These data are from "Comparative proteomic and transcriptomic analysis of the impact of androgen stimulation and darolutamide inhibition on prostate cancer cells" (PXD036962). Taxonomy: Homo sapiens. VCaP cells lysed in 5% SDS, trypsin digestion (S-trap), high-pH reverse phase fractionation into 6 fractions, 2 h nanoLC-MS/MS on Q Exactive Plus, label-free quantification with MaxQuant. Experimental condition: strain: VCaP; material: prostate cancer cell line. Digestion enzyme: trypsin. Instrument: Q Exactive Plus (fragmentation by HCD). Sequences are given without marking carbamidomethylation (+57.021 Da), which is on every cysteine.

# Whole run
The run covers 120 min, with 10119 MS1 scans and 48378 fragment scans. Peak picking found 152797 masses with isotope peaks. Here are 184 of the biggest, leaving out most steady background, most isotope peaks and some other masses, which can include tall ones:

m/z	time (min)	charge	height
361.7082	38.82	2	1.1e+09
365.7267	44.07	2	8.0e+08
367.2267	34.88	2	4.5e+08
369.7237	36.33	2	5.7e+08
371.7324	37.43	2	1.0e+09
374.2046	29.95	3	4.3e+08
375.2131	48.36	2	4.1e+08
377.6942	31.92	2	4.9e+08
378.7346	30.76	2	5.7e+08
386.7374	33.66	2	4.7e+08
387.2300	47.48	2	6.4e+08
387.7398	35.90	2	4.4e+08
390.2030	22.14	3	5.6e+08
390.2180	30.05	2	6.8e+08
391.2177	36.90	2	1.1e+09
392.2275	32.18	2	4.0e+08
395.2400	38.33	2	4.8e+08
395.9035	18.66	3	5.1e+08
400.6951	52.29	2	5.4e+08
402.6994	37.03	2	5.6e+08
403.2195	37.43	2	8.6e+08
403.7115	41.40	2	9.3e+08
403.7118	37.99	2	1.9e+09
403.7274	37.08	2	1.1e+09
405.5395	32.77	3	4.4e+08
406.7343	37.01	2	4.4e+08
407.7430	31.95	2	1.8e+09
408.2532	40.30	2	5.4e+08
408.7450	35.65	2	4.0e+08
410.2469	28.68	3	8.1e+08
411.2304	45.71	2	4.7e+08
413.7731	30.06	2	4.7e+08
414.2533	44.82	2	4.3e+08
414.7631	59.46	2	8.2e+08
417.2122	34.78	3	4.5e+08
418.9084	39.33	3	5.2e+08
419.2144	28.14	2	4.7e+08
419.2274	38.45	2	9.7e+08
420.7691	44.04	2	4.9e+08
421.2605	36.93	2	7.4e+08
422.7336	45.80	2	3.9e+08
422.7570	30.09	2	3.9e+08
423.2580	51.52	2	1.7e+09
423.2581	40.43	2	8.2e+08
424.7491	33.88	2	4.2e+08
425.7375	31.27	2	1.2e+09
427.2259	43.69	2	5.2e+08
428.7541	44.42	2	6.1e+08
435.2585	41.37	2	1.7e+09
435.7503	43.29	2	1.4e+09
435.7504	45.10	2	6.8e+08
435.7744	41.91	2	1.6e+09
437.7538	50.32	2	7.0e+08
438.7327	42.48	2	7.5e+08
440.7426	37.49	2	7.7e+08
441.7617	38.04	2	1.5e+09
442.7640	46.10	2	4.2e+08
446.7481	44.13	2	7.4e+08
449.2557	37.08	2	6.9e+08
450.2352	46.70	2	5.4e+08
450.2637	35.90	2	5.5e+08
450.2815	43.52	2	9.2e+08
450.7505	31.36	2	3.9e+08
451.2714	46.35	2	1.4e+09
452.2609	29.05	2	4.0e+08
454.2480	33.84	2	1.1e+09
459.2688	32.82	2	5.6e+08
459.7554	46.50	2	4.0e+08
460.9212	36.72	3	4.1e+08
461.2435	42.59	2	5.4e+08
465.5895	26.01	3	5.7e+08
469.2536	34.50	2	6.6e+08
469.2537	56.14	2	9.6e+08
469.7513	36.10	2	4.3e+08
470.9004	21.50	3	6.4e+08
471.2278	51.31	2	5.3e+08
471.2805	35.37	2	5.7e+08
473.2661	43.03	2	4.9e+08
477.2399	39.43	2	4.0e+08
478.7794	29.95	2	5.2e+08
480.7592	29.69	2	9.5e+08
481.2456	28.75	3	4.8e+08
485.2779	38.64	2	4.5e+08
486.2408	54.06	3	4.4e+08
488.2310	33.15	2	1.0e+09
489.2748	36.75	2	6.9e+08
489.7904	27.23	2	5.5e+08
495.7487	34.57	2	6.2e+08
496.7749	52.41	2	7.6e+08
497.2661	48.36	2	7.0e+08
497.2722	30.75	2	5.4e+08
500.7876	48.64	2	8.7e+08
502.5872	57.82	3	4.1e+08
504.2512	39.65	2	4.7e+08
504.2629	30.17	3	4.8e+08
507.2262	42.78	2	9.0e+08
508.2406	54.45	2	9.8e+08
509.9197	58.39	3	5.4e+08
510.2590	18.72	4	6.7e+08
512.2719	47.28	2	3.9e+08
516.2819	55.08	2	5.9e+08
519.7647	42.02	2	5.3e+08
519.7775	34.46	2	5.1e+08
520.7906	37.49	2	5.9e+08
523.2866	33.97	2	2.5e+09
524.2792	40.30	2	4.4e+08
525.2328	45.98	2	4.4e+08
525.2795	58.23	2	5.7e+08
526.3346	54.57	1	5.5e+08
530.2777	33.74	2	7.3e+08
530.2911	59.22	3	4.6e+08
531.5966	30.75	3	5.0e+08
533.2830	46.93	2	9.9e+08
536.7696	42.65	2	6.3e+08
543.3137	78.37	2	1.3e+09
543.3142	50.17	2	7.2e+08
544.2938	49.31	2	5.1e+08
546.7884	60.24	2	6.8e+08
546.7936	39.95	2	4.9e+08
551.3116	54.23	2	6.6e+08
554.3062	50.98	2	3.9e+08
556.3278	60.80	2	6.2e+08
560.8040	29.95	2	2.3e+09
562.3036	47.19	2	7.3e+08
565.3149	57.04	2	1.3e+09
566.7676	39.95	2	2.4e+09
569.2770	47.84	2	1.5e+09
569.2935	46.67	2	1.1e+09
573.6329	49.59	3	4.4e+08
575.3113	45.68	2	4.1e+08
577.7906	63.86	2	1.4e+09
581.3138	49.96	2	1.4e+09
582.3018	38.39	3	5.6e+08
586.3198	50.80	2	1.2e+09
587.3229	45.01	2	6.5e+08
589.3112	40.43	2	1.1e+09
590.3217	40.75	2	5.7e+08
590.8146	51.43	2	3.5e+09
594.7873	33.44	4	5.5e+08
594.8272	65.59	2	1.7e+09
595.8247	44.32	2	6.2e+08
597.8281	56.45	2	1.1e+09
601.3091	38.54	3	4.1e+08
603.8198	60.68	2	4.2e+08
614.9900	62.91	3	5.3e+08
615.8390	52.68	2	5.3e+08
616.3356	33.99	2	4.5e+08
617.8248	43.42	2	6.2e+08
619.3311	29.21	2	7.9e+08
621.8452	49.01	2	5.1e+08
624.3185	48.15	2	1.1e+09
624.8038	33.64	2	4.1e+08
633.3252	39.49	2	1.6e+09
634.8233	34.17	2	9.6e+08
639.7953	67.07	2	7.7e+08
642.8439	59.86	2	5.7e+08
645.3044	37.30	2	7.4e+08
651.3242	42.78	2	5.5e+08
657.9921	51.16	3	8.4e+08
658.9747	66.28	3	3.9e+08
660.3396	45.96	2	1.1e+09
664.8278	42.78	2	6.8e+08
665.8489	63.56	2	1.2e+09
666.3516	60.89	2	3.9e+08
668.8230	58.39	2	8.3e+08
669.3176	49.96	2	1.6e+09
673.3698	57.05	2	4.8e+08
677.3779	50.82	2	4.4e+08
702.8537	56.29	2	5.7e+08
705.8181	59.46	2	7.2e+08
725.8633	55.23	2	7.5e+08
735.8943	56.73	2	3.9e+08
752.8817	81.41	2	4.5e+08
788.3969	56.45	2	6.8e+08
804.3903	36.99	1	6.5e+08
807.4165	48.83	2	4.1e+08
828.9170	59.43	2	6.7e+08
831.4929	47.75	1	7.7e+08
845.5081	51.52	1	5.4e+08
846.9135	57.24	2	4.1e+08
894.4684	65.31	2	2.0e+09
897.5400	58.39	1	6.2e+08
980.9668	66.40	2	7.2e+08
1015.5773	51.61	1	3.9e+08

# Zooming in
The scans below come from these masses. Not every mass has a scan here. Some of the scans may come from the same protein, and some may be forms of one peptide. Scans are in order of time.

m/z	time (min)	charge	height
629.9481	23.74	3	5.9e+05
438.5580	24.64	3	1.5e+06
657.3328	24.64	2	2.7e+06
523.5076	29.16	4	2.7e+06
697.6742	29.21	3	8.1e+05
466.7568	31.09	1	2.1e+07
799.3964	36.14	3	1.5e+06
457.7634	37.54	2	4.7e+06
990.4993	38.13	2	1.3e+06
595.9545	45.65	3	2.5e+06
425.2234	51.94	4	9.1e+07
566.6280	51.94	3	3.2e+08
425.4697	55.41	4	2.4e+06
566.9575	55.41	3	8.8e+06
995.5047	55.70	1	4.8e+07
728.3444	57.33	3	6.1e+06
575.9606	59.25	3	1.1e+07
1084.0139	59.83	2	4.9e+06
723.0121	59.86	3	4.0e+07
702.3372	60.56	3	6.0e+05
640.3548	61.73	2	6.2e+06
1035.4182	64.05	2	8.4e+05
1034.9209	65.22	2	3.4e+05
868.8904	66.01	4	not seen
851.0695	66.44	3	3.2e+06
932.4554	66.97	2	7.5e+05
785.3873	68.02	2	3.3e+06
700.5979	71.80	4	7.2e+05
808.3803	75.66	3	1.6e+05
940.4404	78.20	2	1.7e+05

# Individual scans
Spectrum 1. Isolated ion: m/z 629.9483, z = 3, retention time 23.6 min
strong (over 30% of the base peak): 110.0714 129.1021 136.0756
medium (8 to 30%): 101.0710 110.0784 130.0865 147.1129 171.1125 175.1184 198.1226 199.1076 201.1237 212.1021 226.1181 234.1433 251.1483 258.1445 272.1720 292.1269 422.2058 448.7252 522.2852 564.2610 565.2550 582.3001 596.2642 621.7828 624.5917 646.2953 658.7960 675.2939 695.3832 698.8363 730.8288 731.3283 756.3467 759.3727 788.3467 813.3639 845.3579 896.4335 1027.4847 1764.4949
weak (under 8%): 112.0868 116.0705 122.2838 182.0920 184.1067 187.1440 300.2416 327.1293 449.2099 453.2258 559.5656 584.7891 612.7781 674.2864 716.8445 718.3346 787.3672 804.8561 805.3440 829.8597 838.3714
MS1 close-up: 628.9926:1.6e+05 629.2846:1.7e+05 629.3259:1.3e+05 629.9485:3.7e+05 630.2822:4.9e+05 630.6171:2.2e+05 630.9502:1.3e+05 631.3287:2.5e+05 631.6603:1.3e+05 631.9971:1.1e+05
Peptide candidates:
  TPNDGSYEQHISHM[Oxidation]QK	very high, 99%
Protein: C2 domain-containing protein 5 (C2CD5, Q86YS7)
Labelled peaks: y(1) = 147.11, y(3) = 422.21, y(5) = 646.30, y(6) = 759.37, y(7) = 896.43, y(7)²⁺ = 448.73, y(10)²⁺ = 658.80, y(12)²⁺ = 730.83, y(13)²⁺ = 788.35, y(14)²⁺ = 845.36, y(15)³⁺ = 596.26, b(2) = 199.11, b(11)²⁺ = 621.78, y(1)-H2O = 129.10, y(1)-NH3 = 130.09, y(2)-NH3 = 258.14, y(5)-CH4SO = 582.30, y(6)-CH4SO = 695.38, y(12)-CH4SO²⁺ = 698.84, y(13)-CH4SO²⁺ = 756.35, y(14)-CH4SO²⁺ = 813.36, b(11)-H2O²⁺ = 612.78, a(2) = 171.11, PN-CO internal = 184.11, IS internal = 201.12, PN internal = 212.10, HI internal = 251.15, PND internal = 327.13, immonium Q = 101.07, immonium H = 110.07, immonium Y = 136.08, y(12)²⁺ iso1 = 731.33

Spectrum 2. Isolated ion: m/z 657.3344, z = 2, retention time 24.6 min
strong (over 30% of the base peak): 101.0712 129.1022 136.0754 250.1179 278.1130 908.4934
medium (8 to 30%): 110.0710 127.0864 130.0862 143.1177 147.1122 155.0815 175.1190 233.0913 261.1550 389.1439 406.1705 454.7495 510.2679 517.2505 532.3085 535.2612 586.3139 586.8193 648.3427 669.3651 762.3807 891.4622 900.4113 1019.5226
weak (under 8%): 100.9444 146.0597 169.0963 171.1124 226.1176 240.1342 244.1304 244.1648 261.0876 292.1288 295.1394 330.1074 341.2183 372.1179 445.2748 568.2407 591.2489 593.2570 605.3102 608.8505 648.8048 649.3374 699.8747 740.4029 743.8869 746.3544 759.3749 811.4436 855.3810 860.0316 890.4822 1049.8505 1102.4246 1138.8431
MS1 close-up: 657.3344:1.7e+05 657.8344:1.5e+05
Peptide candidates:
  NYQPAAHSALNK	very high, 99%
Protein: Apoptosis-stimulating of p53 protein 1 (PPP1R13B, Q96KQ4)
Labelled peaks: y(1) = 147.11, y(2) = 261.16, y(4) = 445.27, y(5) = 532.31, y(6) = 669.37, y(7) = 740.40, y(8) = 811.44, y(9) = 908.49, y(9)²⁺ = 454.75, b(2) = 278.11, b(3) = 406.17, y(1)-H2O = 129.10, y(1)-NH3 = 130.09, y(2)-NH3 = 244.13, y(9)-H2O = 890.48, y(9)-NH3 = 891.46, y(10)-NH3 = 1019.52, y(10)-NH3²⁺ = 510.27, b(2)-NH3 = 261.09, b(3)-NH3 = 389.14, a(2) = 250.12, PA internal = 169.10, QP internal = 226.12, PAA internal = 240.13, YQ internal = 292.13, PAAHSA internal = 535.26, immonium Q = 101.07, immonium H = 110.07, immonium Y = 136.08

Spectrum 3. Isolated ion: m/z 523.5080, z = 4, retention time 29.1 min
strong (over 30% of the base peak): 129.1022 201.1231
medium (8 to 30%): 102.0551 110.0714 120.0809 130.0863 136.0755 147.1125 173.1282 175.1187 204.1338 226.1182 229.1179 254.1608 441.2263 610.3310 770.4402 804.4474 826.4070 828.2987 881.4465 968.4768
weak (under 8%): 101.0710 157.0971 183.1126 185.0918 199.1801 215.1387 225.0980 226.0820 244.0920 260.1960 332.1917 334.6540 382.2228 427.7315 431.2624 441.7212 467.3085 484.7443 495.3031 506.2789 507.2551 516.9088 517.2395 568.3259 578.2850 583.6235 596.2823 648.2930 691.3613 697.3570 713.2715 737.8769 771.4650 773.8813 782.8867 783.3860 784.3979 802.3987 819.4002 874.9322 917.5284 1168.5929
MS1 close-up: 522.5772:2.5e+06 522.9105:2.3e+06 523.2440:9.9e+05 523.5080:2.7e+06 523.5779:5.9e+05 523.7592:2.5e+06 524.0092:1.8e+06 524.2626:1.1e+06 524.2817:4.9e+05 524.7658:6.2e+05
Peptide candidates:
  VENPSTASHSLSPSEHVQGK	very high, 99%
Protein: Zinc finger protein 649 (ZNF649, Q9BS31)
Labelled peaks: y(1) = 147.11, y(2) = 204.13, y(3) = 332.19, y(4) = 431.26, y(5) = 568.33, y(6) = 697.36, y(7) = 784.40, y(8) = 881.45, y(8)²⁺ = 441.23, y(9) = 968.48, y(9)²⁺ = 484.74, y(11) = 1168.59, y(15)²⁺ = 782.89, y(16)²⁺ = 826.41, y(17)²⁺ = 874.93, y(17)³⁺ = 583.62, b(2) = 229.12, y(1)-H2O = 129.10, y(1)-NH3 = 130.09, y(15)-H2O²⁺ = 773.88, a(2) = 201.12, immonium Q = 101.07, immonium E = 102.06, immonium H = 110.07, y(15)²⁺ iso1 = 783.39

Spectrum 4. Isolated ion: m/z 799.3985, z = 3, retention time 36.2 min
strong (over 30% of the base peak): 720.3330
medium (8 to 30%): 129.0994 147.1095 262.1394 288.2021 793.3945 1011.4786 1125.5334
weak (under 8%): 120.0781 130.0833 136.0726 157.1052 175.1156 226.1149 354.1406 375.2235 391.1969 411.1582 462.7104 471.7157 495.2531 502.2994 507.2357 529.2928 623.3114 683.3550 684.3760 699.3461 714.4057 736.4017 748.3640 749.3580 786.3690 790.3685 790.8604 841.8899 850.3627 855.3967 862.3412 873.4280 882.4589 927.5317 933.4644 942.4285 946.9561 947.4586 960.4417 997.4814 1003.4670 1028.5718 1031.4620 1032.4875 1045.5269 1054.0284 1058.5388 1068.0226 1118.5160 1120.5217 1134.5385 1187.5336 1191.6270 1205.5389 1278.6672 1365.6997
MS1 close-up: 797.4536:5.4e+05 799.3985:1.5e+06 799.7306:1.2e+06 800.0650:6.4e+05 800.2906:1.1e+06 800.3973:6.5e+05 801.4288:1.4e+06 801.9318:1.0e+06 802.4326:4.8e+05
Peptide candidates:
  RPPSSSSSSSASSYTGRPIELDK	very high, 99%
Protein: Serine/threonine-protein kinase D2 (PRKD2, Q9BZL6)
Labelled peaks: y(2) = 262.14, y(3) = 375.22, y(6) = 714.41, y(8) = 927.53, y(9) = 1028.57, y(10) = 1191.63, y(11) = 1278.67, y(12) = 1365.70, y(12)²⁺ = 683.36, b(7) = 699.35, b(8) = 786.37, b(10) = 960.44, b(12) = 1118.52, b(13) = 1205.54, b(17)²⁺ = 841.89, b(19)²⁺ = 946.96, b(20)²⁺ = 1011.48, b(21)²⁺ = 1068.02, b(22)²⁺ = 1125.53, b(9)-H2O = 855.40, b(10)-H2O = 942.43, b(10)-H2O²⁺ = 471.72, b(11)-H2O²⁺ = 507.24, b(13)-H2O = 1187.53, prec-H2O³⁺ = 793.39, b(19)²⁺ iso1 = 947.46

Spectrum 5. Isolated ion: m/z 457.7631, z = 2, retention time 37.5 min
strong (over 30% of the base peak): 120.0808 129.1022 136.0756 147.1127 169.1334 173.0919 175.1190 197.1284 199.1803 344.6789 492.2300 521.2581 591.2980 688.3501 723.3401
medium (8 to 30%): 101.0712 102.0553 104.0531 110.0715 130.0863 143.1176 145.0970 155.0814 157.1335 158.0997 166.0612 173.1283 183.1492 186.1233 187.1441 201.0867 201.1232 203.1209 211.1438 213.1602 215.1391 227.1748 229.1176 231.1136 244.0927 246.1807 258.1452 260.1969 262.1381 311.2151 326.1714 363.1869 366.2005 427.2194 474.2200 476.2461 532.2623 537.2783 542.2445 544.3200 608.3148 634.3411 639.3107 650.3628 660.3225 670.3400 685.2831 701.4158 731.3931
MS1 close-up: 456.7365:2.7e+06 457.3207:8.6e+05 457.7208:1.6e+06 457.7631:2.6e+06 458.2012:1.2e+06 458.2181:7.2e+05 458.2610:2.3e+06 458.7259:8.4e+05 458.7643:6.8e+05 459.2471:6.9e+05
Peptide candidates:
  ILPVETDK	very high, 99%
Protein: Chromodomain-helicase-DNA-binding protein 2 (CHD2, O14647)
Labelled peaks: y(1) = 147.11, y(2) = 262.14, y(3) = 363.19, y(4) = 492.23, y(5) = 591.30, y(6) = 688.35, y(6)²⁺ = 344.68, b(2) = 227.17, y(1)-H2O = 129.10, y(1)-NH3 = 130.09, y(4)-H2O = 474.22, y(6)-H2O = 670.34, a(2) = 199.18, PVE internal = 326.17, PVET internal = 427.22, PVETD internal = 542.24, immonium E = 102.06

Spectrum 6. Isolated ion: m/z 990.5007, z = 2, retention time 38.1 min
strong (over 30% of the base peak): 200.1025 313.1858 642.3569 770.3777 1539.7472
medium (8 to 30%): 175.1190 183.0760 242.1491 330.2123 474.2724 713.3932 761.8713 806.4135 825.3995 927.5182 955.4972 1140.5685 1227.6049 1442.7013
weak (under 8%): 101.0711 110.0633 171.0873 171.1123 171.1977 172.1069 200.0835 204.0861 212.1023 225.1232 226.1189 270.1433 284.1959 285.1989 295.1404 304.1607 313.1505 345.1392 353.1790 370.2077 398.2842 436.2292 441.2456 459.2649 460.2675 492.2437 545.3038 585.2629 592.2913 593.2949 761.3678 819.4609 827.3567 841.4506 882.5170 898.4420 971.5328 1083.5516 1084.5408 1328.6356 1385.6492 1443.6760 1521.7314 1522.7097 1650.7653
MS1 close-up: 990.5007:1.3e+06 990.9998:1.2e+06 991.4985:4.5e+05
Peptide candidates:
  AQLQPGGTSGQGGQAPAGLER	very high, 99%
Protein: G protein-regulated inducer of neurite outgrowth 2 (GPRIN2, O60269)
Labelled peaks: y(1) = 175.12, y(2) = 304.16, y(4) = 474.27, y(5) = 545.30, y(6) = 642.36, y(7) = 713.39, y(8) = 841.45, y(10) = 955.50, y(11) = 1083.55, y(12) = 1140.57, y(13) = 1227.60, y(16) = 1442.70, y(17) = 1539.75, y(17)²⁺ = 770.38, b(2) = 200.10, b(3) = 313.19, b(4) = 441.25, y(17)-H2O = 1521.73, y(17)-NH3 = 1522.71, y(17)-H2O²⁺ = 761.37, y(17)-NH3²⁺ = 761.87, y(18)-NH3 = 1650.77, y(18)-H2O²⁺ = 825.40, b(2)-NH3 = 183.08, a(2) = 172.11, GL internal = 171.11, PGG internal = 212.10, QP internal = 226.12, QL internal = 242.15, PGGT internal = 313.15, QLQ internal = 370.21, immonium Q = 101.07

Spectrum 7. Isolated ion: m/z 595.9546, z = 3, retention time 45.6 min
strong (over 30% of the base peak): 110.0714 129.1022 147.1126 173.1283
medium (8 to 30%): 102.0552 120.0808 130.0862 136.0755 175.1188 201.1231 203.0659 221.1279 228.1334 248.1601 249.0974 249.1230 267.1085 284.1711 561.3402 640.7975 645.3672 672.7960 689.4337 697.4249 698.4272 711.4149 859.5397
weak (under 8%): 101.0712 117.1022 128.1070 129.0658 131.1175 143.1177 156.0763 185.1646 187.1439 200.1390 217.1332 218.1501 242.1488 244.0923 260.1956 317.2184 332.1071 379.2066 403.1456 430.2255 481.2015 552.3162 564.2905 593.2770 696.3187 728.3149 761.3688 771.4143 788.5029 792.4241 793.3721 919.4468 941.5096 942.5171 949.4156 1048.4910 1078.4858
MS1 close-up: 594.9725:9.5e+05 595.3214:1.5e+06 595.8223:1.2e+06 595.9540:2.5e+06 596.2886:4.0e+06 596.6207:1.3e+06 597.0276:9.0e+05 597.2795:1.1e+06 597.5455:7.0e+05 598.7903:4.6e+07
Peptide candidates:
  SIIQHEEEFEM[Oxidation]LHK	high, 90%
Protein: Chromodomain-helicase-DNA-binding protein 2 (CHD2, O14647)
Labelled peaks: y(1) = 147.11, y(2) = 284.17, y(8) = 1078.49, y(10)²⁺ = 672.80, y(12)²⁺ = 793.37, b(2) = 201.12, y(1)-H2O = 129.10, y(1)-NH3 = 130.09, y(10)-CH4SO²⁺ = 640.80, y(11)-NH3²⁺ = 728.31, y(12)-CH4SO²⁺ = 761.37, a(2) = 173.13, IQH internal = 379.21, immonium Q = 101.07, immonium E = 102.06, immonium H = 110.07, immonium F = 120.08

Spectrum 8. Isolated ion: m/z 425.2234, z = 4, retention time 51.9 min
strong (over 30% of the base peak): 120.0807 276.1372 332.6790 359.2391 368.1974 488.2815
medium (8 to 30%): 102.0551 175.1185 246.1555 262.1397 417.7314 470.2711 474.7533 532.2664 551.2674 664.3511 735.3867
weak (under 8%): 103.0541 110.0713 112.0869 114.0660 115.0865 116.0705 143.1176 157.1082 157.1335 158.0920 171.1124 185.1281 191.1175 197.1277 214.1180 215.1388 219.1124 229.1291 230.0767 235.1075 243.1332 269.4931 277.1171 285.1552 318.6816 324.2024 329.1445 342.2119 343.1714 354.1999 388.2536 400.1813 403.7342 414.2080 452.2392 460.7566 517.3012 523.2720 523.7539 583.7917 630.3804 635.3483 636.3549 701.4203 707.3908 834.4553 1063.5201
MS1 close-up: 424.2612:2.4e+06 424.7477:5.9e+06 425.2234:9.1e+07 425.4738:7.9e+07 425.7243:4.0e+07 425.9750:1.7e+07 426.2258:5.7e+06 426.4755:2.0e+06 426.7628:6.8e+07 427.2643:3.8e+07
Peptide candidates:
  RGEAHLAVNDFELAR	very high, 99%
Protein: Peptidyl-prolyl cis-trans isomerase FKBP4 (FKBP4, Q02790)
Labelled peaks: y(1) = 175.12, y(2) = 246.16, y(3) = 359.24, y(4) = 488.28, y(5) = 635.35, b(3) = 343.17, b(4) = 414.21, b(5) = 551.27, b(5)²⁺ = 276.14, b(6) = 664.35, b(6)²⁺ = 332.68, b(7) = 735.39, b(7)²⁺ = 368.20, b(8) = 834.46, b(8)²⁺ = 417.73, b(9)²⁺ = 474.75, b(10) = 1063.52, b(10)²⁺ = 532.27, y(1)-H2O = 157.11, y(1)-NH3 = 158.09, y(2)-NH3 = 229.13, y(3)-NH3 = 342.21, y(4)-H2O = 470.27, b(10)-NH3²⁺ = 523.75, a(5) = 523.27, a(6) = 636.35, a(7) = 707.39, AV-CO internal = 143.12, LA-CO internal = 157.13, AV internal = 171.11, LA internal = 185.13, VN internal = 214.12, EL-CO internal = 215.14, ND internal = 230.08, EL internal = 243.13, FE internal = 277.12, AVN internal = 285.16, VND internal = 329.14, AVND internal = 400.18, immonium E = 102.06, immonium H = 110.07, immonium R-NH3 = 112.09, immonium F = 120.08

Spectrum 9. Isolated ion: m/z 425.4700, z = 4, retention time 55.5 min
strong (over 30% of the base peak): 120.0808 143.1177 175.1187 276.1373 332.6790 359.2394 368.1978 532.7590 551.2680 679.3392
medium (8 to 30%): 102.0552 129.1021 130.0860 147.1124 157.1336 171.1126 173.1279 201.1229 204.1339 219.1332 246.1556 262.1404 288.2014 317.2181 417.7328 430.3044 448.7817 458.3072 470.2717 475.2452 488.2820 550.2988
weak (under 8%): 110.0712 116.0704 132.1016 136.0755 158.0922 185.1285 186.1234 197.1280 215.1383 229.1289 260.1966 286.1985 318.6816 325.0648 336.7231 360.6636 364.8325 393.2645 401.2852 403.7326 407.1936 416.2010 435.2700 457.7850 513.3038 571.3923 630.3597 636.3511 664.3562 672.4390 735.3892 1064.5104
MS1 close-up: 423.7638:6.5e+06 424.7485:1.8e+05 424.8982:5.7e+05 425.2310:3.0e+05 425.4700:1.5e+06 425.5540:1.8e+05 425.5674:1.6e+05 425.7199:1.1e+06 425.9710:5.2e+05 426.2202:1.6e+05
Against scan 8, the neutral mass is about 0.99 Da heavier. Recurring here: that scan's b(6)²⁺, b(7), b(7)²⁺, b(8)²⁺, y(1), y(2), y(3) and y(4). Shifted by that mass, divided by the ion's charge: that scan's b(9)²⁺ to 475.25, b(10) to 1064.51, b(10)²⁺ to 532.76.
Peptide candidates:
  RGEAHLAVN[Deamidated]DFELAR	very high, 99%
Protein: Peptidyl-prolyl cis-trans isomerase FKBP4 (FKBP4, Q02790)
Labelled peaks: y(1) = 175.12, y(2) = 246.16, y(3) = 359.24, y(4) = 488.28, b(5) = 551.27, b(5)²⁺ = 276.14, b(6) = 664.36, b(6)²⁺ = 332.68, b(7) = 735.39, b(7)²⁺ = 368.20, b(8)²⁺ = 417.73, b(9)²⁺ = 475.25, b(10) = 1064.51, b(10)²⁺ = 532.76, y(1)-NH3 = 158.09, y(2)-NH3 = 229.13, y(4)-H2O = 470.27, AV-CO internal = 143.12, LA-CO internal = 157.13, AV internal = 171.11, LA internal = 185.13, immonium E = 102.06, immonium H = 110.07, immonium F = 120.08

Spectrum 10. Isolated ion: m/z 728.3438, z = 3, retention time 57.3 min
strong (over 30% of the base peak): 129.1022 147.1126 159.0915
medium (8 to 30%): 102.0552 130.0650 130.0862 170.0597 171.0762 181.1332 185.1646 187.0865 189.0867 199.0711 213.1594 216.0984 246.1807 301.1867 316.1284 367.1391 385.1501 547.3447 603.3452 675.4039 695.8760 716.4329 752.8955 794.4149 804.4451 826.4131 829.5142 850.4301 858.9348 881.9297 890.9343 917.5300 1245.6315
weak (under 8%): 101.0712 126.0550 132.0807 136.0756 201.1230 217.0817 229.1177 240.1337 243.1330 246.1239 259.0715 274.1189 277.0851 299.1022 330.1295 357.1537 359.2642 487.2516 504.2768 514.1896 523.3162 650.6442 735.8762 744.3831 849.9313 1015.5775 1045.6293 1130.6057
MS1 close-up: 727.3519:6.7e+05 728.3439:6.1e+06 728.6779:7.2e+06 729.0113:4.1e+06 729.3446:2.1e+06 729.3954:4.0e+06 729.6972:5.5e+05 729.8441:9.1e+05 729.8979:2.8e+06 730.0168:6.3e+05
Peptide candidates:
  ESWEM[Oxidation]NSEEKLEQSTIVK	very high, 99%
Protein: Peptidyl-prolyl cis-trans isomerase FKBP4 (FKBP4, Q02790)
Labelled peaks: y(1) = 147.11, y(2) = 246.18, y(3) = 359.26, y(5) = 547.34, y(6) = 675.40, y(7) = 804.45, y(8) = 917.53, y(9) = 1045.63, y(9)²⁺ = 523.32, y(12)²⁺ = 695.88, y(13)²⁺ = 752.90, y(14)²⁺ = 826.41, y(15)²⁺ = 890.93, b(2) = 217.08, y(1)-H2O = 129.10, y(1)-NH3 = 130.09, y(13)-NH3²⁺ = 744.38, y(14)-CH4SO²⁺ = 794.41, y(15)-CH4SO²⁺ = 858.93, y(15)-H2O²⁺ = 881.93, b(2)-H2O = 199.07, b(3)-H2O = 385.15, b(4)-H2O = 514.19, a(1) = 102.06, a(2) = 189.09, IV-CO internal = 185.16, IV internal = 213.16, QS internal = 216.10, LE internal = 243.13, SW-CO internal = 246.12, SW internal = 274.12, EM[Oxidation] internal = 277.09, WE internal = 316.13, immonium Q = 101.07, immonium W = 159.09

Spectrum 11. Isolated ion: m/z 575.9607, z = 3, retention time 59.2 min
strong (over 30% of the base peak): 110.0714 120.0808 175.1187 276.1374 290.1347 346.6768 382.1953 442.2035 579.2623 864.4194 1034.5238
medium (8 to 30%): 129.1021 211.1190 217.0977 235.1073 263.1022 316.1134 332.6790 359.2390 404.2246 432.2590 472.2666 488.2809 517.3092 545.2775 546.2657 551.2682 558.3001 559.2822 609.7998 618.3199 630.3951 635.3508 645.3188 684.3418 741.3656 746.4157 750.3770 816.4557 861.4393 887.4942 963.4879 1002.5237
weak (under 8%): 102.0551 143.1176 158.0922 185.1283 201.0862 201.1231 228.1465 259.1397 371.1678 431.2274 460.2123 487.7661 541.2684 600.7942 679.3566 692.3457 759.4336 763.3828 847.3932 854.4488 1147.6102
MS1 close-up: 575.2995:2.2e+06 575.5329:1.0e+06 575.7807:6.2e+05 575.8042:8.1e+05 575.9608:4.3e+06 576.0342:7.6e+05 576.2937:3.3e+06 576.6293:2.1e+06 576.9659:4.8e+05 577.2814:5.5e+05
Compared with scan 8, the neutral mass is about 28.00 Da heavier. Shared peaks include that scan's y(1), y(3), y(4) and y(5). Moved by the same mass, divided by the ion's charge: that scan's b(3) to 371.17, b(4) to 442.20, b(5) to 579.26, b(5)²⁺ to 290.13, b(6) to 692.35.
Peptide candidates:
  [Formyl]-RGEAHLAVNDFELAR	high, 85%
  something else	very low, 15%
Protein: Peptidyl-prolyl cis-trans isomerase FKBP4 (FKBP4, Q02790)
Labelled peaks: y(1) = 175.12, y(3) = 359.24, y(4) = 488.28, y(5) = 635.35, y(6) = 750.38, y(7) = 864.42, y(8) = 963.49, y(9) = 1034.52, y(10) = 1147.61, b(3) = 371.17, b(4) = 442.20, b(5) = 579.26, b(5)²⁺ = 290.13, b(6) = 692.35, b(6)²⁺ = 346.68, b(7) = 763.38, b(7)²⁺ = 382.20, b(10)²⁺ = 546.27, y(1)-NH3 = 158.09, y(2)-H2O = 228.15, y(5)-NH3 = 618.32, y(7)-NH3 = 847.39, a(5) = 551.27, LA internal = 185.13, EA internal = 201.09, DF-CO internal = 235.11, DF internal = 263.10, immonium E = 102.06, immonium H = 110.07, immonium F = 120.08

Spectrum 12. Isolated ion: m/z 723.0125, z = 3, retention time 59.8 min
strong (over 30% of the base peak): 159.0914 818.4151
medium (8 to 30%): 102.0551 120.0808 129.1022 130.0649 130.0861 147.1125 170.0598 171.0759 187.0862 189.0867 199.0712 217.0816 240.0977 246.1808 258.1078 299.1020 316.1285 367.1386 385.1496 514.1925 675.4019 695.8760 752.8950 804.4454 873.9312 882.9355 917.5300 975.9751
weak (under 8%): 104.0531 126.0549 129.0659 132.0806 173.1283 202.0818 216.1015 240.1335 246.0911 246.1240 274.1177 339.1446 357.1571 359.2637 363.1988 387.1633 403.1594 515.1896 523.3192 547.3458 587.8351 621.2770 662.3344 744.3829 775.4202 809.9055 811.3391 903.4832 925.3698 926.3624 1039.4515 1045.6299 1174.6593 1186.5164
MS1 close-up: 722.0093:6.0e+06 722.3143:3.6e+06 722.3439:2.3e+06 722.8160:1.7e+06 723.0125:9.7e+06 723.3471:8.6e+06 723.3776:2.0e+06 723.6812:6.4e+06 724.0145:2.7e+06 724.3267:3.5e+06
Compared with scan 10, the neutral mass is about 15.99 Da lighter. Shared peaks include that scan's y(5), y(6), y(7), y(8), y(9), y(9)²⁺, y(12)²⁺ and y(13)²⁺. Shifted by that mass, divided by the ion's charge: scan 10's y(14)²⁺ to 818.42, y(15)²⁺ to 882.94.
Peptide candidates:
  ESWEMNSEEKLEQSTIVK	very high, 99%
Protein: Peptidyl-prolyl cis-trans isomerase FKBP4 (FKBP4, Q02790)
Labelled peaks: y(1) = 147.11, y(2) = 246.18, y(3) = 359.26, y(5) = 547.35, y(6) = 675.40, y(7) = 804.45, y(8) = 917.53, y(9) = 1045.63, y(9)²⁺ = 523.32, y(10) = 1174.66, y(10)²⁺ = 587.84, y(12)²⁺ = 695.88, y(13)²⁺ = 752.90, y(14)²⁺ = 818.42, y(15)²⁺ = 882.94, y(16)²⁺ = 975.98, b(2) = 217.08, b(3) = 403.16, y(1)-H2O = 129.10, y(1)-NH3 = 130.09, y(13)-NH3²⁺ = 744.38, y(14)-NH3²⁺ = 809.91, y(15)-H2O²⁺ = 873.93, b(2)-H2O = 199.07, b(3)-H2O = 385.15, b(4)-H2O = 514.19, a(1) = 102.06, a(2) = 189.09, NS internal = 202.08, EQ-H2O internal = 240.10, MN internal = 246.09, SW-CO internal = 246.12, EQ internal = 258.11, SW internal = 274.12, WE internal = 316.13, immonium M = 104.05, immonium W = 159.09

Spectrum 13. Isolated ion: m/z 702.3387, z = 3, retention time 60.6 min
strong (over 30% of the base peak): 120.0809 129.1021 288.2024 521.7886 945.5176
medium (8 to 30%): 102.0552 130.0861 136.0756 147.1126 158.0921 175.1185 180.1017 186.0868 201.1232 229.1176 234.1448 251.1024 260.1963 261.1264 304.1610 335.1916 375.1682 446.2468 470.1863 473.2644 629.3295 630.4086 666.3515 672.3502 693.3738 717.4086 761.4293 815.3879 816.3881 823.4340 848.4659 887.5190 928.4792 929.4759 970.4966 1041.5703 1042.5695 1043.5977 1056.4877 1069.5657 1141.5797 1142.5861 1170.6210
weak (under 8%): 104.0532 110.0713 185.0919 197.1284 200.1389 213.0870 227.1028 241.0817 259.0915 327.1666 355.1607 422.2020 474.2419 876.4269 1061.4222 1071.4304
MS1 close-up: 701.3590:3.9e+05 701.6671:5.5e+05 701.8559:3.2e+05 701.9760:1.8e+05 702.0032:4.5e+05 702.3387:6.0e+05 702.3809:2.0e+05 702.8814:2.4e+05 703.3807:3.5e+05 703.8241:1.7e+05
Peptide candidates:
  ETAKDEEEEPPSMTQLLR as its M+2 isotope	high, 90%
Protein: Disintegrin and metalloproteinase domain-containing protein 9 (ADAM9, Q13443)
Labelled peaks: y(1) = 175.12, y(2) = 288.20, y(6) = 761.43, y(7) = 848.47, y(8) = 945.52, y(8)²⁺ = 473.26, y(9) = 1042.57, y(9)²⁺ = 521.79, b(9) = 1061.42, y(1)-NH3 = 158.09, b(2)-H2O = 213.09, a(1) = 102.06, immonium M = 104.05

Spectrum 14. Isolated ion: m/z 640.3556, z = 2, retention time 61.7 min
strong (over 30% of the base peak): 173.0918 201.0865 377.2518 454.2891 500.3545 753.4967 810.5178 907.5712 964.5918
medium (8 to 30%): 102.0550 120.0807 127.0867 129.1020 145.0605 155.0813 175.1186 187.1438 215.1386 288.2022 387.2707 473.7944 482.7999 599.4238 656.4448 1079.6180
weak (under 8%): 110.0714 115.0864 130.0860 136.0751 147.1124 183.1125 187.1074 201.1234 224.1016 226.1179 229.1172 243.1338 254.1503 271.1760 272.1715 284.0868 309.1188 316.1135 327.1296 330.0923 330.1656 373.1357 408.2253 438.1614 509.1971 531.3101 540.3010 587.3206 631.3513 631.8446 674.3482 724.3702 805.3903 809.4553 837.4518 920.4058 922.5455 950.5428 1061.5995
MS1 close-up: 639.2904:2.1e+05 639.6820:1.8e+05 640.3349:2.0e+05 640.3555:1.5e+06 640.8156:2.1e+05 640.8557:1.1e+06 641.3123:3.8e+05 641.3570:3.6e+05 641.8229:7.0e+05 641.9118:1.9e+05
Peptide candidates:
  AEN[Deamidated]GPGPGVLVLR	very high, 99%
Protein: Insulin-like growth factor 1 receptor (IGF1R, P08069)
Labelled peaks: y(1) = 175.12, y(2) = 288.20, y(3) = 387.27, y(4) = 500.35, y(5) = 599.42, y(6) = 656.44, y(7) = 753.50, y(7)²⁺ = 377.25, y(8) = 810.52, y(9) = 907.57, y(9)²⁺ = 454.29, y(10) = 964.59, y(10)²⁺ = 482.80, y(11) = 1079.62, b(2) = 201.09, b(3) = 316.11, b(4) = 373.14, y(2)-NH3 = 271.18, b(6)-H2O = 509.20, a(2) = 173.09, prec-H2O²⁺ = 631.35, prec-NH3²⁺ = 631.84, GP-CO internal = 127.09, GP internal = 155.08, PGV internal = 254.15, N[Deamidated]GPG internal = 327.13, PGPGV internal = 408.23, immonium E = 102.06

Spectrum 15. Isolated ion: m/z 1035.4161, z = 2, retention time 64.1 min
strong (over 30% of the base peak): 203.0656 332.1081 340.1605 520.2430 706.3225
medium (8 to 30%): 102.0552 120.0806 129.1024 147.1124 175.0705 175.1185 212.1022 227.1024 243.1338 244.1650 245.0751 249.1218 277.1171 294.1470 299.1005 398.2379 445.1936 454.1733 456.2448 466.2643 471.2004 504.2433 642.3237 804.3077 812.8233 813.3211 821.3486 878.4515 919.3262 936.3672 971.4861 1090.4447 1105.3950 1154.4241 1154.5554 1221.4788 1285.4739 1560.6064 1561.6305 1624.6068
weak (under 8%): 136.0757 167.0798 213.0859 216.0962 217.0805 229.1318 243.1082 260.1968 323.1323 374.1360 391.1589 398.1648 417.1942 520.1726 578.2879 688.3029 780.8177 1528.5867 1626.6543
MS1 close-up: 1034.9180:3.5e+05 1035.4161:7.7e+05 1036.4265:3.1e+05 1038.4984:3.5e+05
Peptide candidates:
  SDELPNQMSMDDWPEM[Oxidation]K as its M+1 isotope	low, 60%
  SDELPN[Deamidated]QMSMDDWPEM[Oxidation]K	very low, 30%
  SDELPNQ[Deamidated]MSMDDWPEM[Oxidation]K	very low, 10%
The extra dalton could be deamidation or an isotope peak.
Protein: Alpha-methylacyl-CoA racemase (AMACR, Q9UHK6)
Labelled peaks (first sequence): y(1) = 147.11, y(2) = 294.15, y(4) = 520.24, y(5) = 706.32, y(6) = 821.35, y(7) = 936.37, y(13)²⁺ = 812.82, b(2) = 203.07, b(3) = 332.11, b(4) = 445.19, y(1)-H2O = 129.10, y(2)-NH3 = 277.12, y(4)-CH4SO = 456.24, y(5)-CH4SO = 642.32, y(9)-CH4SO = 1090.44, a(2) = 175.07, a(4) = 417.19, PN internal = 212.10, DE-CO internal = 217.08, PE internal = 227.10, NQ internal = 243.11, EL internal = 243.13, DE internal = 245.08, PNQ internal = 340.16, PEM[Oxidation] internal = 374.14, PNQM internal = 471.20, immonium E = 102.06, y(13)²⁺ iso1 = 813.32

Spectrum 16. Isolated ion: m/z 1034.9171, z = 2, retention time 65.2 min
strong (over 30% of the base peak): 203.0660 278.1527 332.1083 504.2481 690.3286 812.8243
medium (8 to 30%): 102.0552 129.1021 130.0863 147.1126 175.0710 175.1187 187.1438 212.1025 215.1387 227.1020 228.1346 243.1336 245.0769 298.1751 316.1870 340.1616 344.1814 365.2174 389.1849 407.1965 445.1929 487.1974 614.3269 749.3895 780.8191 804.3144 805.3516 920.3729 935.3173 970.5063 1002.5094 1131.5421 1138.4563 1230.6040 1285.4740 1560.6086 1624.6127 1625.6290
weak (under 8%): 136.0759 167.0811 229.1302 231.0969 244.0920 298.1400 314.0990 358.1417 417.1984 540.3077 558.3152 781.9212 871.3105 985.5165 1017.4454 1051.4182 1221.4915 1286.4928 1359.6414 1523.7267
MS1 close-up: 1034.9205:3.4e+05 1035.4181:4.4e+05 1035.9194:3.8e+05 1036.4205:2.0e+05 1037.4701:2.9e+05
Peptide candidates:
  SDELPNQM[Oxidation]SMDDWPEMK	very high, 99%
Protein: Alpha-methylacyl-CoA racemase (AMACR, Q9UHK6)
Labelled peaks: y(1) = 147.11, y(2) = 278.15, y(3) = 407.20, y(4) = 504.25, y(5) = 690.33, y(6) = 805.35, y(7) = 920.37, y(8) = 1051.42, y(9) = 1138.46, y(10) = 1285.47, y(13)²⁺ = 812.82, b(2) = 203.07, b(3) = 332.11, b(4) = 445.19, y(1)-H2O = 129.10, y(1)-NH3 = 130.09, y(3)-H2O = 389.18, y(10)-CH4SO = 1221.49, y(13)-NH3²⁺ = 804.31, b(3)-H2O = 314.10, a(2) = 175.07, a(4) = 417.20, PN internal = 212.10, EL-CO internal = 215.14, PE internal = 227.10, EL internal = 243.13, DE internal = 245.08, PNQ internal = 340.16, PEM internal = 358.14, PNQM[Oxidation] internal = 487.20, immonium E = 102.06

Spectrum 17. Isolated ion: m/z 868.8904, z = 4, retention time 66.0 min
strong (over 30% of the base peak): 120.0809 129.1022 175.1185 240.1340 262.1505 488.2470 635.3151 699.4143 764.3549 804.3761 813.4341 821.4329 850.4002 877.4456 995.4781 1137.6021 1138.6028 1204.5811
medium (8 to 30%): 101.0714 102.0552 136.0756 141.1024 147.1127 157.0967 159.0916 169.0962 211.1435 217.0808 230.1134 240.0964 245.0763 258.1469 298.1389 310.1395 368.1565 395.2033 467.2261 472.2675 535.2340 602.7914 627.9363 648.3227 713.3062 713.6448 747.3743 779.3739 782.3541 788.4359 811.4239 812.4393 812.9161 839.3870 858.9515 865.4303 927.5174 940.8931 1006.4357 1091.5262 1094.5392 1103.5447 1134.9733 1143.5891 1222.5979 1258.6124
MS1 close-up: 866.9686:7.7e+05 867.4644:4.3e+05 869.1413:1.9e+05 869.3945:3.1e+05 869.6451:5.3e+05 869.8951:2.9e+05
Peptide candidates:
  KEPAEFN[Deamidated]GDGAFLHDNHEQMPTEIEFPESR	low, 60%
  KEPAEFNGDGAFLHDN[Deamidated]HEQMPTEIEFPESR	very low, 10%
  something else	very low, 30%
The site of the modification is ambiguous.
Protein: Zinc finger protein 649 (ZNF649, Q9BS31), if the peptide is right
Labelled peaks (first sequence): y(1) = 175.12, y(2) = 262.15, y(4) = 488.25, y(5) = 635.32, y(6) = 764.35, y(7) = 877.45, y(10) = 1204.58, y(10)²⁺ = 602.79, b(2) = 258.15, b(19)³⁺ = 713.31, b(20)²⁺ = 1134.97, b(2)-H2O = 240.13, b(3)-H2O²⁺ = 169.10, EPA internal = 298.14, immonium Q = 101.07, immonium E = 102.06, immonium F = 120.08, b(19)³⁺ iso1 = 713.64

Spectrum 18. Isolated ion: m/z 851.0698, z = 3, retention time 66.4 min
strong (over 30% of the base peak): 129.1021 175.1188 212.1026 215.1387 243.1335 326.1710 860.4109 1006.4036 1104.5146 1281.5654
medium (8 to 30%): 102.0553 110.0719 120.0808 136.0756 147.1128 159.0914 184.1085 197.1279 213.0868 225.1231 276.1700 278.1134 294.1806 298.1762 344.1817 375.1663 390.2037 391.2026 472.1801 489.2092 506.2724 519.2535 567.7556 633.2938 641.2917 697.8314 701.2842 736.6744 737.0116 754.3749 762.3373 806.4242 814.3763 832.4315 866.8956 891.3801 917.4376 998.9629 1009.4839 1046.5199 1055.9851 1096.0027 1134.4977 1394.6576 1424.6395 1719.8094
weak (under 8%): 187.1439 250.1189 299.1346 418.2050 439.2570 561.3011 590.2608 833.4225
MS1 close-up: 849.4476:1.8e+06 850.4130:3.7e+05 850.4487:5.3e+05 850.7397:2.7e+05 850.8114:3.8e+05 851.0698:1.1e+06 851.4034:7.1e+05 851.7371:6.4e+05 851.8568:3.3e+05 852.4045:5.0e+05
Peptide candidates:
  ELTPNYNPDIIFKDEENTGADR	very high, 99%
Protein: Indian hedgehog protein (IHH, Q14623) (or a close relative)
Labelled peaks: y(1) = 175.12, y(4) = 418.21, y(5) = 519.25, y(6) = 633.29, y(7) = 762.34, y(8) = 891.38, y(9) = 1006.40, y(10) = 1134.50, y(10)²⁺ = 567.76, y(11) = 1281.57, y(11)²⁺ = 641.29, y(12) = 1394.66, y(12)²⁺ = 697.83, y(13)²⁺ = 754.37, y(15) = 1719.81, y(15)²⁺ = 860.41, y(16)²⁺ = 917.44, y(17)²⁺ = 998.96, y(18)²⁺ = 1055.99, y(19)²⁺ = 1104.51, y(19)³⁺ = 736.67, b(2) = 243.13, b(3) = 344.18, b(19)²⁺ = 1096.00, b(2)-H2O = 225.12, b(3)-H2O = 326.17, b(7)-H2O = 814.38, a(1) = 102.06, a(2) = 215.14, PN-CO internal = 184.11, PN internal = 212.10, PD internal = 213.09, NY-CO internal = 250.12, FK internal = 276.17, NY internal = 278.11, PNY internal = 375.17, PDII internal = 439.26, PNYN internal = 489.21, PNYNPD internal = 701.28, immonium F = 120.08, immonium Y = 136.08, y(19)³⁺ iso1 = 737.01

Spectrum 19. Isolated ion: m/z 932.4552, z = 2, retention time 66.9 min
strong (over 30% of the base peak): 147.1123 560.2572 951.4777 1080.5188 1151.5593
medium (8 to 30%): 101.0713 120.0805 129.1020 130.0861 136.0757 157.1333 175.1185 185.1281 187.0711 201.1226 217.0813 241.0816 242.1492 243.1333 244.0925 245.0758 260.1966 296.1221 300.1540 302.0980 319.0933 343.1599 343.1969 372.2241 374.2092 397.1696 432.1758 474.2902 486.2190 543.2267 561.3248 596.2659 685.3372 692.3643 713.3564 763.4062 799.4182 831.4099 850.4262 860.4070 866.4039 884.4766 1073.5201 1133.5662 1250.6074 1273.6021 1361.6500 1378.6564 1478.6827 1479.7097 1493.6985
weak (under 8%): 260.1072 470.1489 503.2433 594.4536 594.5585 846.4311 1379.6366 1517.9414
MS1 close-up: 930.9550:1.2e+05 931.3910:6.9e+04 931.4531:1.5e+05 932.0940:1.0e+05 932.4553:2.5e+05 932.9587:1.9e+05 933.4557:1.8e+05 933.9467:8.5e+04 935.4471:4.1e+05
Peptide candidates:
  ALGEDQVAETSAMSDVLK	very high, 99%
Protein: C2 domain-containing protein 2 (C2CD2, Q9Y426)
Labelled peaks: y(1) = 147.11, y(2) = 260.20, y(4) = 474.29, y(5) = 561.32, y(6) = 692.36, y(7) = 763.41, y(8) = 850.43, y(9) = 951.48, y(10) = 1080.52, y(11) = 1151.56, y(14) = 1493.70, b(2) = 185.13, b(3) = 242.15, b(5) = 486.22, y(1)-H2O = 129.10, y(1)-NH3 = 130.09, y(13)-NH3 = 1361.65, b(6)-H2O = 596.27, a(2) = 157.13, GE internal = 187.07, ED-CO internal = 217.08, DQ internal = 244.09, ED internal = 245.08, LGE internal = 300.15, GED internal = 302.10, DQV internal = 343.16, immonium Q = 101.07

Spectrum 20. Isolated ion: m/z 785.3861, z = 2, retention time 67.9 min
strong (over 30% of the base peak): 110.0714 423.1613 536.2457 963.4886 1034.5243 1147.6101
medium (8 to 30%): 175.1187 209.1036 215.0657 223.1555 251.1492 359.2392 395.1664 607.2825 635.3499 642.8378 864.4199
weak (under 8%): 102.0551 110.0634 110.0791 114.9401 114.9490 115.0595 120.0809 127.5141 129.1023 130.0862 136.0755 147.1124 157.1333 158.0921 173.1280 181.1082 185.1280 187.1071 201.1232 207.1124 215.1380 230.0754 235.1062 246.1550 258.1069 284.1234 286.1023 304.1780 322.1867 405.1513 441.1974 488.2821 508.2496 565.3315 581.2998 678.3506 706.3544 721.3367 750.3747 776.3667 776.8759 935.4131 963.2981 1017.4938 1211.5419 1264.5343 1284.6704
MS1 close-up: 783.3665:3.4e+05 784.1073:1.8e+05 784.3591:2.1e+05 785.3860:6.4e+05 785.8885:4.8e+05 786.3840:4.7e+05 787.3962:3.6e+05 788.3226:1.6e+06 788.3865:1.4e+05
Relative to scan 11, this peptide measures about 156.10 Da lighter. Recurring here: that scan's y(3), y(4), y(5), y(6), y(7), y(8), y(9) and y(10). Shifted by that mass: scan 11's b(3) to 215.07 (b(2) here), b(4) to 286.10 (b(3) here), b(5) to 423.16 (b(4) here), b(6) to 536.25 (b(5) here), b(7) to 607.28 (b(6) here).
Peptide candidates:
  [Formyl]-GEAHLAVNDFELAR	high, 85%
  something else	very low, 15%
Protein: Peptidyl-prolyl cis-trans isomerase FKBP4 (FKBP4, Q02790)
Labelled peaks: y(1) = 175.12, y(2) = 246.16, y(3) = 359.24, y(4) = 488.28, y(5) = 635.35, y(6) = 750.37, y(7) = 864.42, y(8) = 963.49, y(9) = 1034.52, y(10) = 1147.61, y(11) = 1284.67, y(11)²⁺ = 642.84, y(12)²⁺ = 678.35, b(2) = 215.07, b(3) = 286.10, b(4) = 423.16, b(5) = 536.25, b(6) = 607.28, b(7) = 706.35, b(9) = 935.41, b(11) = 1211.54, y(1)-NH3 = 158.09, y(9)-NH3 = 1017.49, b(4)-H2O = 405.15, a(3) = 258.11, a(4) = 395.17, a(5) = 508.25, prec-NH3²⁺ = 776.88, LA-CO internal = 157.13, AH-CO internal = 181.11, LA internal = 185.13, AH internal = 209.10, HL-CO internal = 223.16, ND internal = 230.08, HL internal = 251.15, AHL internal = 322.19, immonium E = 102.06, immonium H = 110.07, immonium F = 120.08

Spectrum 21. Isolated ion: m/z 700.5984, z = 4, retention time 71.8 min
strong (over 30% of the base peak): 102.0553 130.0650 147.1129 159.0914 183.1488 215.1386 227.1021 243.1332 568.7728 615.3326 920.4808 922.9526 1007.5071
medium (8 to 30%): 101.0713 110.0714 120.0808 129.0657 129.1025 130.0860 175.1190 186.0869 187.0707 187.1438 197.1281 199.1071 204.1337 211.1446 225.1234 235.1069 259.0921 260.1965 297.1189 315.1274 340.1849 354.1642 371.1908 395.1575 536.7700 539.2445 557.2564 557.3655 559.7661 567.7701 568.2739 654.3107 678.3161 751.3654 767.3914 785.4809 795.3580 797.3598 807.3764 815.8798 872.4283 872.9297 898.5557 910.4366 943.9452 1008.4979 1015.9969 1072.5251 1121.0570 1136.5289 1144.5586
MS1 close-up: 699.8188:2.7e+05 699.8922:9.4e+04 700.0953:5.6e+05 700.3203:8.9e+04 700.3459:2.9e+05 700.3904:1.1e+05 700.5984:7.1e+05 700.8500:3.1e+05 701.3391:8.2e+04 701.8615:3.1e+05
Peptide candidates:
  LEQGEPLWTLEDEIHSPAHPEIEK as its M+2 isotope	very high, 98%
Protein: Zinc finger protein 649 (ZNF649, Q9BS31)
Labelled peaks: y(1) = 147.11, y(5) = 615.33, y(8) = 920.48, y(9) = 1007.51, y(10) = 1144.56, y(13)²⁺ = 751.37, y(14)²⁺ = 815.88, y(15)²⁺ = 872.43, y(16)²⁺ = 922.95, y(17)²⁺ = 1016.00, y(18)²⁺ = 1072.53, y(19)²⁺ = 1121.06, b(2) = 243.13, b(3) = 371.19, b(5) = 557.26, b(6) = 654.31, b(7) = 767.39, y(1)-H2O = 129.10, y(1)-NH3 = 130.09, y(14)-NH3²⁺ = 807.38, b(2)-H2O = 225.12, b(3)-NH3 = 354.16, b(5)-H2O = 539.24, a(2) = 215.14, PL-CO internal = 183.15, QG internal = 186.09, GE internal = 187.07, EP-CO internal = 199.11, PL internal = 211.14, EP internal = 227.10, EQG-H2O internal = 297.12, EQG internal = 315.13, EPL internal = 340.18, immonium Q = 101.07, immonium E = 102.06, immonium H = 110.07, immonium W = 159.09, y(15)²⁺ iso1 = 872.93

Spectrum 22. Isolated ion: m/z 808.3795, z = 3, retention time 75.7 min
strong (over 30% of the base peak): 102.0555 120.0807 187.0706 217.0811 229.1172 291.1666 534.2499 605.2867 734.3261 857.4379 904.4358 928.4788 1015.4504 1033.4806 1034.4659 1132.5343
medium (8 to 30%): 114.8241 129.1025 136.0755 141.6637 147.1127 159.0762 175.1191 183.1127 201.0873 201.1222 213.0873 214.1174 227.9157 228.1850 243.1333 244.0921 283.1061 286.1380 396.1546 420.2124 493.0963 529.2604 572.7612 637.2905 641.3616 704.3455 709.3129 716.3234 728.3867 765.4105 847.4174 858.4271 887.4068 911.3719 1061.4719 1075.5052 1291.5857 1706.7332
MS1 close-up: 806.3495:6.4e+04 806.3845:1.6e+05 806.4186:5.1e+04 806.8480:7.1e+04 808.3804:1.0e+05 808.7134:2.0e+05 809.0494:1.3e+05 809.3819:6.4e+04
Peptide candidates:
  LREELSEAM[Oxidation]SEVEGLEANEGSK	very high, 99%
Protein: Cytohesin-2 (CYTH2, Q99418)
Labelled peaks: y(1) = 147.11, y(3) = 291.17, y(4) = 420.21, y(5) = 534.25, y(6) = 605.29, y(7) = 734.33, y(8) = 847.42, y(9) = 904.44, y(10) = 1033.48, y(11) = 1132.53, b(5) = 641.36, b(6) = 728.39, b(7) = 857.44, b(8) = 928.48, b(9) = 1075.51, b(11) = 1291.59, y(1)-H2O = 129.10, y(7)-H2O = 716.32, y(9)-NH3 = 887.41, y(10)-H2O = 1015.45, b(9)-H2O²⁺ = 529.26, b(10)-H2O²⁺ = 572.76, b(11)-H2O²⁺ = 637.29, EG-CO internal = 159.08, LS-H2O internal = 183.11, EG internal = 187.07, EA internal = 201.09, LS internal = 201.12, SE internal = 217.08, EV internal = 229.12, EL internal = 243.13, NE internal = 244.09, VEG internal = 286.14, immonium E = 102.06

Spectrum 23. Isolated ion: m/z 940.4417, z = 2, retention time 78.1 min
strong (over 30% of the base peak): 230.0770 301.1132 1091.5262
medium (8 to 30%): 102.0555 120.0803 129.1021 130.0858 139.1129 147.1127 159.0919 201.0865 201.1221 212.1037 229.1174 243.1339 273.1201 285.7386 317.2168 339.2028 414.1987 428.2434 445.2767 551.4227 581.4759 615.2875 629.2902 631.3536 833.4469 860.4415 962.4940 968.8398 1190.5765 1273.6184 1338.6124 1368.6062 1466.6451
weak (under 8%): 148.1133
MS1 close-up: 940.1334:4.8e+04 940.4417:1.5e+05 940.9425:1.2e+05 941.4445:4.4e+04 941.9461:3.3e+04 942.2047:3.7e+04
Peptide candidates:
  NDALEM[Oxidation]VEETTWQGLK	very high, 99%
Protein: Very long-chain specific acyl-CoA dehydrogenase, mitochondrial (ACADVL, P49748)
Labelled peaks: y(1) = 147.11, y(3) = 317.22, y(4) = 445.28, y(5) = 631.35, y(7) = 833.45, y(8) = 962.49, y(9) = 1091.53, b(2) = 230.08, b(3) = 301.11, b(4) = 414.20, y(1)-H2O = 129.10, y(1)-NH3 = 130.09, y(4)-NH3 = 428.24, a(3) = 273.12, VE-CO internal = 201.12, VE internal = 229.12, LE internal = 243.13, immonium E = 102.06, immonium W = 159.09

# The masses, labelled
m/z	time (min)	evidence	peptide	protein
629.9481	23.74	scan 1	TPNDGSYEQHISHM[Oxidation]QK	C2CD5
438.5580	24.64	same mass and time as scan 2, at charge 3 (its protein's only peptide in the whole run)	NYQPAAHSALNK	PPP1R13B (rests on one peptide)
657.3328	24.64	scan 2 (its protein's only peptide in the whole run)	NYQPAAHSALNK	PPP1R13B (rests on one peptide)
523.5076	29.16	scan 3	VENPSTASHSLSPSEHVQGK	ZNF649
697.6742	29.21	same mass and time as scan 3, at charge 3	VENPSTASHSLSPSEHVQGK	ZNF649
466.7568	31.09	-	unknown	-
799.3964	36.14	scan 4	RPPSSSSSSSASSYTGRPIELDK	PRKD2
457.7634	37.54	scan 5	ILPVETDK	CHD2
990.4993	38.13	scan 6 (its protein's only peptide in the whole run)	AQLQPGGTSGQGGQAPAGLER	GPRIN2 (rests on one peptide)
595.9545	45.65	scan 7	SIIQHEEEFEM[Oxidation]LHK	CHD2
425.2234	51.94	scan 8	RGEAHLAVNDFELAR	FKBP4
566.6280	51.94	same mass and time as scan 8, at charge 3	RGEAHLAVNDFELAR	FKBP4
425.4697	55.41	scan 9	RGEAHLAVN[Deamidated]DFELAR	FKBP4
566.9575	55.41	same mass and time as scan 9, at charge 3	RGEAHLAVN[Deamidated]DFELAR	FKBP4
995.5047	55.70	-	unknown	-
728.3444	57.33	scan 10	ESWEM[Oxidation]NSEEKLEQSTIVK	FKBP4
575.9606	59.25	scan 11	[Formyl]-RGEAHLAVNDFELAR	FKBP4
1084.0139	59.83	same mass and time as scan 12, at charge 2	ESWEMNSEEKLEQSTIVK	FKBP4
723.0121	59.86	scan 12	ESWEMNSEEKLEQSTIVK	FKBP4
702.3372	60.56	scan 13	ETAKDEEEEPPSMTQLLR as its M+2 isotope	ADAM9
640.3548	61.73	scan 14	AEN[Deamidated]GPGPGVLVLR	IGF1R
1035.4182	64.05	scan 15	SDELPNQMSMDDWPEM[Oxidation]K as its M+1 isotope (uncertain)	AMACR
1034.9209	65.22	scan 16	SDELPNQM[Oxidation]SMDDWPEMK	AMACR
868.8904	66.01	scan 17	KEPAEFN[Deamidated]GDGAFLHDNHEQMPTEIEFPESR (uncertain)	ZNF649, if the peptide is right
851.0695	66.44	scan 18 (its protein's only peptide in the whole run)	ELTPNYNPDIIFKDEENTGADR	IHH (or a close relative) (rests on one peptide)
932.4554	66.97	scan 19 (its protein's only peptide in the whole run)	ALGEDQVAETSAMSDVLK	C2CD2 (rests on one peptide)
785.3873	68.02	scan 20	[Formyl]-GEAHLAVNDFELAR	FKBP4
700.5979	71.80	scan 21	LEQGEPLWTLEDEIHSPAHPEIEK as its M+2 isotope	ZNF649
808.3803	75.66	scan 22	LREELSEAM[Oxidation]SEVEGLEANEGSK	CYTH2
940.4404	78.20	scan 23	NDALEM[Oxidation]VEETTWQGLK	ACADVL

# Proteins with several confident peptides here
- Scans 3 and 21: 2 peptides of Zinc finger protein 649 (ZNF649, Q9BS31). These scans cover residues 60-83 and 463-482 of its 505 residues. Scan 17 may belong here too.
- Scans 5 and 7: 2 peptides of Chromodomain-helicase-DNA-binding protein 2 (CHD2, O14647). These scans cover residues 1221-1234 and 1296-1303 of its 1828 residues.
- Scans 8, 9, 10, 11, 12 and 20: 3 peptides of Peptidyl-prolyl cis-trans isomerase FKBP4 (FKBP4, Q02790). These scans cover residues 257-274 and 359-373 of its 459 residues.